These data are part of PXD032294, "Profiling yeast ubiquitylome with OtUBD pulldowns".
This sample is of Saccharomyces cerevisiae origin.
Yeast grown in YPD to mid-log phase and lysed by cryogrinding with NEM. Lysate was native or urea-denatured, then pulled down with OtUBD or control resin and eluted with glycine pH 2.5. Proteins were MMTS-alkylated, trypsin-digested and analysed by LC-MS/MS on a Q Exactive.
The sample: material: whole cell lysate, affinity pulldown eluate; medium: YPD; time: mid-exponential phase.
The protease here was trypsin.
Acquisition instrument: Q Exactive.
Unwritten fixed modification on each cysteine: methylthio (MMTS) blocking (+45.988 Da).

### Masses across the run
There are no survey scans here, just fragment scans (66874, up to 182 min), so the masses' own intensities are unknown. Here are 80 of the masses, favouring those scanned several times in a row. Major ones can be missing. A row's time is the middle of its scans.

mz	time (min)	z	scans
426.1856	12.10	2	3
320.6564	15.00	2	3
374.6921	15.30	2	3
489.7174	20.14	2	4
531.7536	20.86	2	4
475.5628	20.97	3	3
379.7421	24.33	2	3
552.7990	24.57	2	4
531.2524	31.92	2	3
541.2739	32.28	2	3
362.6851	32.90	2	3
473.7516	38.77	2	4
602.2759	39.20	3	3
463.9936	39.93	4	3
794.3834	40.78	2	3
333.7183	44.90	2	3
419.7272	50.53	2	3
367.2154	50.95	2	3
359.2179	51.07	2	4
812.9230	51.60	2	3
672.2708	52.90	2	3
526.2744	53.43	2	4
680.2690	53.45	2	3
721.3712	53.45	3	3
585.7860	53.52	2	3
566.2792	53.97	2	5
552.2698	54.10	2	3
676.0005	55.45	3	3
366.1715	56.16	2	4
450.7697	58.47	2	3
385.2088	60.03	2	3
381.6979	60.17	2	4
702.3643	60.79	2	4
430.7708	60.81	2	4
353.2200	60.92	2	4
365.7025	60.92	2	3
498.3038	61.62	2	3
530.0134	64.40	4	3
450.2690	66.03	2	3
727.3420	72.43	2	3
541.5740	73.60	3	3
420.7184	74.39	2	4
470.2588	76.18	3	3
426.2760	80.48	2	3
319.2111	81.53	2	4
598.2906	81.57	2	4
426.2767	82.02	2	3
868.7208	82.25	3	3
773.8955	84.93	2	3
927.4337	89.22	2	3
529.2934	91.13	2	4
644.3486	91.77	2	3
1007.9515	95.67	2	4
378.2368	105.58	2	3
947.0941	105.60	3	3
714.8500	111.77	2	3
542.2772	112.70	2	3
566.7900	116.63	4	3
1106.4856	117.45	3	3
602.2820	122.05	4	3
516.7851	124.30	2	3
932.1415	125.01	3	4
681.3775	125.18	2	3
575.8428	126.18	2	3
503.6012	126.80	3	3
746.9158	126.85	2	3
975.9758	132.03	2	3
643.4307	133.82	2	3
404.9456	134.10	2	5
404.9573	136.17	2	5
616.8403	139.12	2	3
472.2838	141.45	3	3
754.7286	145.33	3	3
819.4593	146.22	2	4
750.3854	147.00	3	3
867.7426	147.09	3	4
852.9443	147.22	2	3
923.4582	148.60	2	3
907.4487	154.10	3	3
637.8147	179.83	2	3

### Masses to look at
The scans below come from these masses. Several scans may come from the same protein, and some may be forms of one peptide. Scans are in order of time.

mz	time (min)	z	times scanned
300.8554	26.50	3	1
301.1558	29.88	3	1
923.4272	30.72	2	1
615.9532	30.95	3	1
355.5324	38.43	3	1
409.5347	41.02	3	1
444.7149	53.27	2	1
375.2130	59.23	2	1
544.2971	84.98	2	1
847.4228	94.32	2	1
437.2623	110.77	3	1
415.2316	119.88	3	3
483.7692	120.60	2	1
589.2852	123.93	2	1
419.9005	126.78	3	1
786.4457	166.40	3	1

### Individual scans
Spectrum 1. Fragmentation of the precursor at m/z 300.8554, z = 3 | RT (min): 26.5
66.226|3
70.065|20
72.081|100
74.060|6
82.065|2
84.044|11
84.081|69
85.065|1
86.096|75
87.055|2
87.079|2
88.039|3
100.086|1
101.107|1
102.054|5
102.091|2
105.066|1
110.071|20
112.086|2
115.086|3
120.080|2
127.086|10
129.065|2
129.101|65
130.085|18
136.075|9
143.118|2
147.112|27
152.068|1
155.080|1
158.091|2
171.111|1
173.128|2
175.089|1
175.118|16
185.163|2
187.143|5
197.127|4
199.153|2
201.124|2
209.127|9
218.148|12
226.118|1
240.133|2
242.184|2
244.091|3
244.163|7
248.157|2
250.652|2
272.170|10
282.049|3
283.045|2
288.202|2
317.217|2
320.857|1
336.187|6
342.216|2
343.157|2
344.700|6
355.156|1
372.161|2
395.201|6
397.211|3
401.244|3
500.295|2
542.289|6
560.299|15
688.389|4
Putative IDs:
1) VLKENVAK: confident
Marked peaks:
147.112: y1
74.060: y1^2
218.148: y2
317.217: y3
560.299: y5
688.389: y6
344.700: y6^2
401.244: y7^2
129.101: y1-H2O
130.085: y1-NH3
201.124: y2-NH3
542.289: y5-H2O
336.187: y6-NH3^2
185.163: a2
143.118: internal VA-CO
171.111: internal VA
242.184: internal LK
244.091: internal EN
343.157: internal ENV
72.081: immonium V
84.044: immonium E-H2O
84.081: immonium K-NH3
86.096: immonium L/I
87.055: immonium N
101.107: immonium K
102.054: immonium E

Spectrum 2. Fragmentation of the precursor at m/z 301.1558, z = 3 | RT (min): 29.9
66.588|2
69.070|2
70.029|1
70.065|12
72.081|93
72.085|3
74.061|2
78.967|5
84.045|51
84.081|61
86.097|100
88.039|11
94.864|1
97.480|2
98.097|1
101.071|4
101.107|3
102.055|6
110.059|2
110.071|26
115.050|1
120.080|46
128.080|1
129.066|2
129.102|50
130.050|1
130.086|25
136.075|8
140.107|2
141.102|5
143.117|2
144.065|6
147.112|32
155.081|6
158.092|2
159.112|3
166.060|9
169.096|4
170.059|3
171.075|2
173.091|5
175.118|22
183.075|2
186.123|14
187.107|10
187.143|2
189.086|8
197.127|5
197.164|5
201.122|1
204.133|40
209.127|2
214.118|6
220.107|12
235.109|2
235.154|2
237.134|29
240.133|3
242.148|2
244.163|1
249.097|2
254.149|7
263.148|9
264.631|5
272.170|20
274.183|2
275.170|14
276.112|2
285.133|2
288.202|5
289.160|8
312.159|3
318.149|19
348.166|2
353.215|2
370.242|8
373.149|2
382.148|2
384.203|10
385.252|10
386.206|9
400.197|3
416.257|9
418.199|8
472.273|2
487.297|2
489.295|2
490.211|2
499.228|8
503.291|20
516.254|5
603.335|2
Putative IDs:
1) VHFDQAGK: confident
Marked peaks:
147.112: y1
74.061: y1^2
204.133: y2
275.170: y3
237.134: b2
384.203: b3
499.228: b4
129.102: y1-H2O
130.086: y1-NH3
186.123: y2-H2O
187.107: y2-NH3
386.206: y4-NH3
72.081: immonium V
84.045: immonium Q-NH3
84.081: immonium K-NH3
88.039: immonium D
101.071: immonium Q
101.107: immonium K
110.071: immonium H
120.080: immonium F

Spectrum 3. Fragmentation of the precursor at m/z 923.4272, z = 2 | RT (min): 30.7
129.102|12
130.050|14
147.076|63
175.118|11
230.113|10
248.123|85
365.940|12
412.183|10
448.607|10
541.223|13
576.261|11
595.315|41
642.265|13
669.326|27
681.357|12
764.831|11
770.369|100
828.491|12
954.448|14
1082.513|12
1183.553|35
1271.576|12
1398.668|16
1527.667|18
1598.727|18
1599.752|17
Putative IDs:
1) KPENAETPSQTSQEATQ: confident
Marked peaks:
147.076: y1
248.123: y2
576.261: y5
669.326: b6
770.369: b7
954.448: b9
1082.513: b10
1183.553: b11
1398.668: b13
1527.667: b14
1598.727: b15
130.050: y1-NH3
230.113: y2-H2O
412.183: internal PENA
541.223: internal PENAE

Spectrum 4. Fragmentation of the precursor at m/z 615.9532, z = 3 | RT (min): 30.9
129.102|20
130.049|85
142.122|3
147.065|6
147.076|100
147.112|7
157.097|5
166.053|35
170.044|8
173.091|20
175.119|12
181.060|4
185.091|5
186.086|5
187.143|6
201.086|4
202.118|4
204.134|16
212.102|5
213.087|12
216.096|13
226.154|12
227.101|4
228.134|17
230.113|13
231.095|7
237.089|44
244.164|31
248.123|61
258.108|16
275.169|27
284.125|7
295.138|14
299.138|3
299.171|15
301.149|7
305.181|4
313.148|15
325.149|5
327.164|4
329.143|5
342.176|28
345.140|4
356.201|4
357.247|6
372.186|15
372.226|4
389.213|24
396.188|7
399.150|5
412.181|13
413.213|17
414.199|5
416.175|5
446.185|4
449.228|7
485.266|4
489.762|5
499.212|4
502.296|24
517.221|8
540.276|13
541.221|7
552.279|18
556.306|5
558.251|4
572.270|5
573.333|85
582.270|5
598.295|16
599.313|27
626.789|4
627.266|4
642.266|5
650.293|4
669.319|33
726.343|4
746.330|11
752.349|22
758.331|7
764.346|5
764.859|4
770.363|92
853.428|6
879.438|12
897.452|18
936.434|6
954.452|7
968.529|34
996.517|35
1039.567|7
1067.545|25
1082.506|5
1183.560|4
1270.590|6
Same neutral mass as scan 3, at another charge and at about the same time. The peaks in common include scan 3's b6, b7, b9, b10, b11, y1 and y2.
Putative IDs:
1) KPENAETPSQTSQEATQ: confident
Marked peaks:
147.076: y1
248.123: y2
764.346: y7
226.154: b2
540.276: b5
669.319: b6
770.363: b7
954.452: b9
1082.506: b10
1183.560: b11
1270.590: b12
130.049: y1-NH3
230.113: y2-H2O
231.095: y2-NH3
301.149: y3-H2O
558.251: y5-H2O
746.330: y7-H2O
752.349: b7-H2O
936.434: b9-H2O
626.789: b12-H2O^2
295.138: internal PSQ-H2O
313.148: internal PSQ
329.143: internal QEA
345.140: internal SQE
412.181: internal PENA
414.199: internal TPSQ
416.175: internal NAET
446.185: internal TSQE
541.221: internal PENAE

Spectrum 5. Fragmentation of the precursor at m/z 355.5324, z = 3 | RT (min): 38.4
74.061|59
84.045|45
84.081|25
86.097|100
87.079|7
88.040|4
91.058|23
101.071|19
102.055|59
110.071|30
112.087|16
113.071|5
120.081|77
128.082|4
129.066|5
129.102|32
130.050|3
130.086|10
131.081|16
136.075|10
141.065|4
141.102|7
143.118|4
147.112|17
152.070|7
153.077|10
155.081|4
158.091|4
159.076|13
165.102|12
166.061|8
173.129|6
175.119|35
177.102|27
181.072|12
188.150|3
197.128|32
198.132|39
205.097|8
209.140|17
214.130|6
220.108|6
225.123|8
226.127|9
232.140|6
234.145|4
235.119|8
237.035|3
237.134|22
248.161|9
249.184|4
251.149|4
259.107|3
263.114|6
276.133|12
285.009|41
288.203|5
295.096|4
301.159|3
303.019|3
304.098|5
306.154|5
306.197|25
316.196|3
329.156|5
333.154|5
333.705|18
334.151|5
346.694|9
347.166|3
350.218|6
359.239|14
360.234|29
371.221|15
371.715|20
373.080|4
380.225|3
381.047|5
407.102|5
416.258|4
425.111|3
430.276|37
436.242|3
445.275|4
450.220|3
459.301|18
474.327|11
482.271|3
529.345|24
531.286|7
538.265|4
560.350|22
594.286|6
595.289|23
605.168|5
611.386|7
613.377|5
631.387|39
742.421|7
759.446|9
Putative IDs:
1) TGFQATVGKR: confident
Marked peaks:
175.119: y1
360.234: y3
459.301: y4
560.350: y5
631.387: y6
316.196: y6^2
759.446: y7
380.225: y7^2
482.271: y9^2
159.076: b2
158.091: y1-NH3
613.377: y6-H2O
742.421: y7-NH3
371.221: y7-H2O^2
371.715: y7-NH3^2
141.065: b2-H2O
74.061: a1
131.081: a2
333.154: internal GFQ
84.045: immonium Q-NH3
84.081: immonium K-NH3
101.071: immonium Q
112.087: immonium R-NH3
120.081: immonium F

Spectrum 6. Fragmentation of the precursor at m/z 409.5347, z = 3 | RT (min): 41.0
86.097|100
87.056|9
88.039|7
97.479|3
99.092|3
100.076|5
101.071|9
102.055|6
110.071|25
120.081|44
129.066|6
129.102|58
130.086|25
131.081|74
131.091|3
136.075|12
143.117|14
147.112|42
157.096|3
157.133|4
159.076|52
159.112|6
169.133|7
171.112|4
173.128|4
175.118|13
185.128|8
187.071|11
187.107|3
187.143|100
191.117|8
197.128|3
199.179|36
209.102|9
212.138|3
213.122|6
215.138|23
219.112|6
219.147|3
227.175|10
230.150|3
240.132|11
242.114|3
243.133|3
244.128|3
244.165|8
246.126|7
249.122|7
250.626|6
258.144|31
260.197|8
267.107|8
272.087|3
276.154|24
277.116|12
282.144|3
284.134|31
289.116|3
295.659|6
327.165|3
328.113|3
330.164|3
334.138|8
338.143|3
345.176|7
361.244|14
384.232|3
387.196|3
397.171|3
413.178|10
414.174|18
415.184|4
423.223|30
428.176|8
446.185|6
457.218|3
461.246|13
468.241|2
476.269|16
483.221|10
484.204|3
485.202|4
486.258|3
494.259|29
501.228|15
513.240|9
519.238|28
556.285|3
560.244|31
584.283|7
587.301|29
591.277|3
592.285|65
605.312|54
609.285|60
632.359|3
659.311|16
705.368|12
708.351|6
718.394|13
Putative IDs:
1) TKDSSVDAFEK: confident
Marked peaks:
147.112: y1
276.154: y2
423.223: y3
494.259: y4
609.285: y5
708.351: y6
230.150: b2
345.176: b3
519.238: b5
129.102: y1-H2O
130.086: y1-NH3
258.144: y2-H2O
591.277: y5-H2O
212.138: b2-H2O
213.122: b2-NH3
327.165: b3-H2O
415.184: b4-NH3
501.228: b5-H2O
334.138: internal DAF
88.039: immonium D
102.055: immonium E
120.081: immonium F
131.091: y1-NH3 M+1

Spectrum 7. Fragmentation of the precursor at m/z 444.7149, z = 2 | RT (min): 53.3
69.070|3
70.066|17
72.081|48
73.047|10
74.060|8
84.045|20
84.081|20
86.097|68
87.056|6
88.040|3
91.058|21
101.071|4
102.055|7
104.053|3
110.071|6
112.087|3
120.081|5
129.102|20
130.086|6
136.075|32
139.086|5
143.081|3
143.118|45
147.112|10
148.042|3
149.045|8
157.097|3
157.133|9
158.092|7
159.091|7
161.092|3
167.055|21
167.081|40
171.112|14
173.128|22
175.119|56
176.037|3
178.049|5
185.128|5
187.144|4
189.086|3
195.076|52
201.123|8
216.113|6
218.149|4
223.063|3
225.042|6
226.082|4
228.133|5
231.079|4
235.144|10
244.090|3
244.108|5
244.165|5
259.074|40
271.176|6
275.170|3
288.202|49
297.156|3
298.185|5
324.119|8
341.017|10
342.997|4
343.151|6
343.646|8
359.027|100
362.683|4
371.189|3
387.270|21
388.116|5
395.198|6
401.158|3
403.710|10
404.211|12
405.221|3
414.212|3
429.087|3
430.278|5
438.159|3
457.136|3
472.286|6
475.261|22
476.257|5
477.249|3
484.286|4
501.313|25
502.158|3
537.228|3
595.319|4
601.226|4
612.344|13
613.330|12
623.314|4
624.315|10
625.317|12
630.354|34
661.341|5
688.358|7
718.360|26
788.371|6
Putative IDs:
1) [Gln->pyro-Glu]-QM[Oxidation]ENVLR: confident
Marked peaks:
175.119: y1
288.202: y2
387.270: y3
501.313: y4
630.354: y5
259.074: b2
388.116: b3
502.158: b4
601.226: b5
158.092: y1-NH3
271.176: y2-NH3
484.286: y4-NH3
612.344: y5-H2O
613.330: y5-NH3
195.076: b2-CH4SO
324.119: b3-CH4SO
438.159: b4-CH4SO
537.228: b5-CH4SO
84.045: a1
231.079: a2
72.081: immonium V
86.097: immonium L/I
87.056: immonium N
101.071: immonium Q
102.055: immonium E
104.053: immonium M
112.087: immonium R-NH3

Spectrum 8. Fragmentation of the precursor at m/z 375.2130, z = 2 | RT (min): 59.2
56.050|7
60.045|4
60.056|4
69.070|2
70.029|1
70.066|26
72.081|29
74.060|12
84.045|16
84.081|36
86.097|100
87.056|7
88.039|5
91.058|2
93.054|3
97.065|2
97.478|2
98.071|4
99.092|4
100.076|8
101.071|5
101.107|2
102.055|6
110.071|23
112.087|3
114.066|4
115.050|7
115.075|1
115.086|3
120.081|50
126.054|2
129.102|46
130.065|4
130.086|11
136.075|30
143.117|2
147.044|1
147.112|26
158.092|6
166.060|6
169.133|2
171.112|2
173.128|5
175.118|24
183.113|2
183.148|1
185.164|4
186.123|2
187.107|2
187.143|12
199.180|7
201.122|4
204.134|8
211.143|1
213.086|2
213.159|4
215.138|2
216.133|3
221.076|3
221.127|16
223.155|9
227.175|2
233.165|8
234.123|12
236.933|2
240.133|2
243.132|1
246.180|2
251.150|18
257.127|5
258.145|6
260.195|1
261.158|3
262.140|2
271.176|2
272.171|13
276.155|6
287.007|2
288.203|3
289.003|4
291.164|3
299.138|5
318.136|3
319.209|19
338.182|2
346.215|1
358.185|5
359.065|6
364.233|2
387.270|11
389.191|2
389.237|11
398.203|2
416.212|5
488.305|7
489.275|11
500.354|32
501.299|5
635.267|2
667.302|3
Putative IDs: none found

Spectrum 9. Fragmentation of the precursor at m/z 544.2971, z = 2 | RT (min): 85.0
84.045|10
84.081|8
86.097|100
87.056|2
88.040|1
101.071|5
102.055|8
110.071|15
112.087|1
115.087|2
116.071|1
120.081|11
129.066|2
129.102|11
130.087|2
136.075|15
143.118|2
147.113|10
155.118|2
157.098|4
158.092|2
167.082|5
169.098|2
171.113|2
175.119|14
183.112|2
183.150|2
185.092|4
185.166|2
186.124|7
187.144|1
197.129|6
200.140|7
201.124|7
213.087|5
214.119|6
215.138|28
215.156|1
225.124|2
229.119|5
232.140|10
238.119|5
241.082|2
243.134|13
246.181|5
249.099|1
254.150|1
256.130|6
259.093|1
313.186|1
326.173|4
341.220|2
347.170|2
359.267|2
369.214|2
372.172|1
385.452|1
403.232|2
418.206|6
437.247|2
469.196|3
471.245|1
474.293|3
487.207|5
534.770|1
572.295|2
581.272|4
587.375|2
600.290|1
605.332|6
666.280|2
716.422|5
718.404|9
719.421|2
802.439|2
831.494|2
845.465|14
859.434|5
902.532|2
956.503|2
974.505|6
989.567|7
Putative IDs:
1) LEEEIDIVK: confident
Marked peaks:
147.113: y1
246.181: y2
359.267: y3
474.293: y4
587.375: y5
716.422: y6
845.465: y7
974.505: y8
243.134: b2
372.172: b3
129.102: y1-H2O
130.087: y1-NH3
956.503: y8-H2O
225.124: b2-H2O
215.138: a2
201.124: internal ID-CO
229.119: internal ID
241.082: internal EE-H2O
259.093: internal EE
471.245: internal EIDI
487.207: internal EEID
84.045: immonium E-H2O
84.081: immonium K-NH3
86.097: immonium L/I
88.040: immonium D
102.055: immonium E

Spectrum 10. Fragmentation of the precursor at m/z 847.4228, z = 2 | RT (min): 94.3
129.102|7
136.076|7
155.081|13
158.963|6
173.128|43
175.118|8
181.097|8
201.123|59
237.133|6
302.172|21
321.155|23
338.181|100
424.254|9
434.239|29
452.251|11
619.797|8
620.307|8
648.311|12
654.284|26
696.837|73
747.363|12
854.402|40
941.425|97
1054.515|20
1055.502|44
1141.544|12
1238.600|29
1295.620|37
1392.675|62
Putative IDs:
1) SLTPGPSISSINSDYR: confident
Marked peaks:
175.118: y1
338.181: y2
654.284: y5
854.402: y7
941.425: y8
1054.515: y9
1141.544: y10
1238.600: y11
619.797: y11^2
1295.620: y12
648.311: y12^2
1392.675: y13
696.837: y13^2
747.363: y14^2
201.123: b2
302.172: b3
321.155: y2-NH3
173.128: a2
155.081: internal PG
452.251: internal PGPSI
136.076: immonium Y

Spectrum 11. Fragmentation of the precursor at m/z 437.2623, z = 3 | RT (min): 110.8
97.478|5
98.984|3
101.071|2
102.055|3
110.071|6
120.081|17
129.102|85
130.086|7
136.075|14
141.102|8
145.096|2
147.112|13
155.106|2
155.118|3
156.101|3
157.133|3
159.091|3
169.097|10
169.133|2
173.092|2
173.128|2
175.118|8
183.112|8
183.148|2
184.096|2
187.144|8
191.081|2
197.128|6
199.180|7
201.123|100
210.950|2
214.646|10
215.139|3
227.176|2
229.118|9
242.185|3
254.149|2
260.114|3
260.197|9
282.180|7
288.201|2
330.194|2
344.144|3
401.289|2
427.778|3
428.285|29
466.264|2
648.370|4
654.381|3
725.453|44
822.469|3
Putative IDs:
1) DLDLKPSLPAIK: confident
Marked peaks:
147.112: y1
260.197: y2
428.285: y4
214.646: y4^2
725.453: y7
229.118: b2
344.144: b3
129.102: y1-H2O
130.086: y1-NH3
242.185: y2-H2O
201.123: a2
141.102: internal PA-CO
169.097: internal PA
282.180: internal LPA
466.264: internal PSLPA

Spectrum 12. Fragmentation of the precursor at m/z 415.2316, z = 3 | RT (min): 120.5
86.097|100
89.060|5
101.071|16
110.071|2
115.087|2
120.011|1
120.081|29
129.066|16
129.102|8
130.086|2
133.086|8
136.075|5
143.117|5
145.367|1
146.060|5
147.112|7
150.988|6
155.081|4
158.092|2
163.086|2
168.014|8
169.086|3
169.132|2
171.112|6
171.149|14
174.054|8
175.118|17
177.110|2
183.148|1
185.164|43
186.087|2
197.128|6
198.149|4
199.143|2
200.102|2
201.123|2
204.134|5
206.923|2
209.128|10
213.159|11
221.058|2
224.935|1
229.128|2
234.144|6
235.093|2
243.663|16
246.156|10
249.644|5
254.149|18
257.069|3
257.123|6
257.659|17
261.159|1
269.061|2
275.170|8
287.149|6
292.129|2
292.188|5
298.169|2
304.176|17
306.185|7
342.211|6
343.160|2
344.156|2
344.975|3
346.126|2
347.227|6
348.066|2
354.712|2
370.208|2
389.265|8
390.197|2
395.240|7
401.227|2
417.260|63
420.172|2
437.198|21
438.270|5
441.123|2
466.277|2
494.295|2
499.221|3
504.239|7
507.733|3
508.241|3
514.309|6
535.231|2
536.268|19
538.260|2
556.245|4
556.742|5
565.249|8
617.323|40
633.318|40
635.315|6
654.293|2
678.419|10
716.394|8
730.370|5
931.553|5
Putative IDs:
1) FRIPPPVCLR: confident
Marked peaks:
175.118: y1
437.198: y3
536.268: y4
633.318: y5
730.370: y6
304.176: b2
417.260: b3
514.309: b4
257.659: b4^2
306.185: b5^2
354.712: b6^2
158.092: y1-NH3
420.172: y3-NH3
287.149: b2-NH3
395.240: b7-H2O^2
389.265: a3
169.132: internal PV-CO
197.128: internal PV
346.126: internal PVC
86.097: immonium L/I
120.081: immonium F

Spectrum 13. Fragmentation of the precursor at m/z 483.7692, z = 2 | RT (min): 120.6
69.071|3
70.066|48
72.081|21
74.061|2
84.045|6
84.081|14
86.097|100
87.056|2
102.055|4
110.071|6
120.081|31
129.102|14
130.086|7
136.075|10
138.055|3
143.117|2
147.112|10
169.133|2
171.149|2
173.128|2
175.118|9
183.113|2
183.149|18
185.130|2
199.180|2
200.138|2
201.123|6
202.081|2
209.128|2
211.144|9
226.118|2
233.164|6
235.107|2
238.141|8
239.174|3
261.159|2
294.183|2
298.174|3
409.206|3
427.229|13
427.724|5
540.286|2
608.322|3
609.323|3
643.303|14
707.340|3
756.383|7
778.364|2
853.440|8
Putative IDs:
1) IPLSFFDK: confident
Marked peaks:
147.112: y1
409.206: y3
643.303: y5
756.383: y6
853.440: y7
427.229: y7^2
211.144: b2
129.102: y1-H2O
130.086: y1-NH3
183.149: a2
173.128: internal LS-CO
183.113: internal LS-H2O
201.123: internal LS
235.107: internal SF
298.174: internal PLS
707.340: internal PLSFFD
70.066: immonium P
84.081: immonium K-NH3
86.097: immonium L/I
120.081: immonium F

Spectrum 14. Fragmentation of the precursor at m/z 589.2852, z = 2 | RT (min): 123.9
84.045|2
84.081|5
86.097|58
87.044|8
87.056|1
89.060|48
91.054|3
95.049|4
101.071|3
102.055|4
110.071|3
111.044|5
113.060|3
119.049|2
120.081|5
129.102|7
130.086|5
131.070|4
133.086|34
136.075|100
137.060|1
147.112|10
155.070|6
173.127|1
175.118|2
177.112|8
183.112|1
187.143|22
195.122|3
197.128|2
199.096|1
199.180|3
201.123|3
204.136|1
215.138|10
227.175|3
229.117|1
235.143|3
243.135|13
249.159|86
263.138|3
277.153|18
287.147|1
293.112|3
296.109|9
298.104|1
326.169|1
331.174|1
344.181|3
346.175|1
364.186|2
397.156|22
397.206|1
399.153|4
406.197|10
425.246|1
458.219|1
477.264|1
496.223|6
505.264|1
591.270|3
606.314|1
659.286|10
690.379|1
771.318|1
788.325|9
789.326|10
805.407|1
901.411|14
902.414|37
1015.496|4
Putative IDs:
1) YILEYVTCK: confident
Marked peaks:
147.112: y1
296.109: y2
397.156: y3
496.223: y4
659.286: y5
788.325: y6
901.411: y7
277.153: b2
129.102: y1-H2O
130.086: y1-NH3
249.159: a2
173.127: internal VT-CO
183.112: internal VT-H2O
199.180: internal IL-CO
201.123: internal VT
215.138: internal LE-CO
227.175: internal IL
235.143: internal YV-CO
243.135: internal LE
263.138: internal YV
293.112: internal EY
346.175: internal YVT-H2O
364.186: internal YVT
406.197: internal LEY
505.264: internal LEYV
84.045: immonium E-H2O
84.081: immonium K-NH3
86.097: immonium L/I
102.055: immonium E
136.075: immonium Y

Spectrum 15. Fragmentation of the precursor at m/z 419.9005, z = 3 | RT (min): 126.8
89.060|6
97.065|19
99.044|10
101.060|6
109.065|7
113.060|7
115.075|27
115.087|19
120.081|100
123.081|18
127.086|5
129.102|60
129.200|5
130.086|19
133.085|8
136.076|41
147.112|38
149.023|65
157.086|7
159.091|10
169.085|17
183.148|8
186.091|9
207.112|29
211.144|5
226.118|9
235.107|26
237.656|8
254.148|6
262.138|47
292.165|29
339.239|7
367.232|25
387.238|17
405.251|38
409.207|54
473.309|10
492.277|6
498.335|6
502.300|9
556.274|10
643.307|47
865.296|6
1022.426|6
Compared with scan 13, this peptide measures about 291.16 Da heavier. Shared peaks include that scan's y1, y3 and y5. Shifted by that mass: scan 13's b2 to 502.300 (b4 here).
Putative IDs:
1) YKIPLSFFDK: confident
Marked peaks:
147.112: y1
262.138: y2
409.207: y3
556.274: y4
643.307: y5
292.165: b2
405.251: b3
502.300: b4
129.102: y1-H2O
130.086: y1-NH3
387.238: b3-H2O
183.148: internal IP-CO
207.112: internal SF-CO
211.144: internal IP
235.107: internal SF
339.239: internal KIP
120.081: immonium F
136.076: immonium Y

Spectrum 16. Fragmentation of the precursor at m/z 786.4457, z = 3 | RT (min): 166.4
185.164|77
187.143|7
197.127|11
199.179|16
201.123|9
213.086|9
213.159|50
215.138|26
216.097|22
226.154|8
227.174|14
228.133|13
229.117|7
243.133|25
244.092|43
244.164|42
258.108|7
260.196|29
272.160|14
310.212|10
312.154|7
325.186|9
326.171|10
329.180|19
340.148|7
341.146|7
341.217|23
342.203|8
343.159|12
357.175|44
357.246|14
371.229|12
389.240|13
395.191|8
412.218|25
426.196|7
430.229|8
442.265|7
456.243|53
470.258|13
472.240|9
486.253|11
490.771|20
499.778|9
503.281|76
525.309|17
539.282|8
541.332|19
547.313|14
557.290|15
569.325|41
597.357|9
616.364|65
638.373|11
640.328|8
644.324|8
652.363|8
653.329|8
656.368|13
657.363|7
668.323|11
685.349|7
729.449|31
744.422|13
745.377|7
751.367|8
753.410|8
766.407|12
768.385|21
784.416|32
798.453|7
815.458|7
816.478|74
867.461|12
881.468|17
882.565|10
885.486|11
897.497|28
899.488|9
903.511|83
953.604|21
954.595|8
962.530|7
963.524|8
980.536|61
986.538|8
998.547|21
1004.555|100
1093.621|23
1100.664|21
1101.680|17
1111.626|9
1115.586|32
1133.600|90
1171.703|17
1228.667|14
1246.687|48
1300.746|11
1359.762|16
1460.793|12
Putative IDs:
1) IVQDISQLTLLETSSLINELK: confident
Marked peaks:
260.196: y2
389.240: y3
503.281: y4
616.364: y5
729.449: y6
816.478: y7
903.511: y8
1004.555: y9
1133.600: y10
1246.687: y11
1359.762: y12
213.159: b2
341.217: b3
456.243: b4
569.325: b5
784.416: b7
897.497: b8
998.547: b9
1111.626: b10
371.229: y3-H2O
486.253: y4-NH3
986.538: y9-H2O
1115.586: y10-H2O
1228.667: y11-H2O
766.407: b7-H2O
980.536: b9-H2O
1093.621: b10-H2O
185.164: a2
541.332: a5
187.143: internal LT-CO
197.127: internal LT-H2O
199.179: internal LL-CO
201.123: internal IS
215.138: internal LT
216.097: internal SQ
227.174: internal LL
228.133: internal VQ
229.117: internal DI
243.133: internal LE
244.092: internal QD
329.180: internal ISQ
343.159: internal VQD
357.175: internal QDI
430.229: internal SQLT
442.265: internal ISQL
470.258: internal LINE
Apparently also in the isolation window: TGIEAFAEALLVIPK [z=2] - y2 244.164, b3 272.160, y3 357.246, b5 472.240, y8 882.565, y9 953.604, y10 1100.664, y11 1171.703, y12 1300.746

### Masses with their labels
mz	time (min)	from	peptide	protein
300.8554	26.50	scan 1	VLKENVAK	MNP1
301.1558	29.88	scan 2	VHFDQAGK	RPL13A (or a close relative)
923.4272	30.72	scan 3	KPENAETPSQTSQEATQ	ERG6
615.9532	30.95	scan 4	KPENAETPSQTSQEATQ	ERG6
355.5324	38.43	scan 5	TGFQATVGKR	SUI3
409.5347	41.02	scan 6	TKDSSVDAFEK	SUI3
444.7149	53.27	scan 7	[Gln->pyro-Glu]-QM[Oxidation]ENVLR	SUI3
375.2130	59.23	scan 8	unassigned	-
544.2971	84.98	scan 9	LEEEIDIVK	MRX12
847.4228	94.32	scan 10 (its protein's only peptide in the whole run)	SLTPGPSISSINSDYR	ALG6 (rests on one peptide)
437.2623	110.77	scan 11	DLDLKPSLPAIK	MRX12
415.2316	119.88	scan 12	FRIPPPVCLR	SUI3
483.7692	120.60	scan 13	IPLSFFDK	MRX12
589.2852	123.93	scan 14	YILEYVTCK	SUI3
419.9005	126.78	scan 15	YKIPLSFFDK	MRX12
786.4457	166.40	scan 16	IVQDISQLTLLETSSLINELK	MNP1

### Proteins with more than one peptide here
- Scans 1 and 16: 2 peptides of Large ribosomal subunit protein bL12m (MNP1, P53163). These scans cover residues 57-77 and 167-174 of its 194 residues.
- Scans 5, 6, 7, 12 and 14: 5 peptides of Eukaryotic translation initiation factor 2 subunit beta (SUI3, P09064). These scans cover residues 88-98, 158-167, 221-227, 229-237 and 273-282 of its 285 residues.
- Scans 9, 11, 13 and 15: 4 peptides of MIOREX complex component 12 (MRX12, P47084). These scans cover residues 103-114, 216-225 and 280-288 of its 519 residues.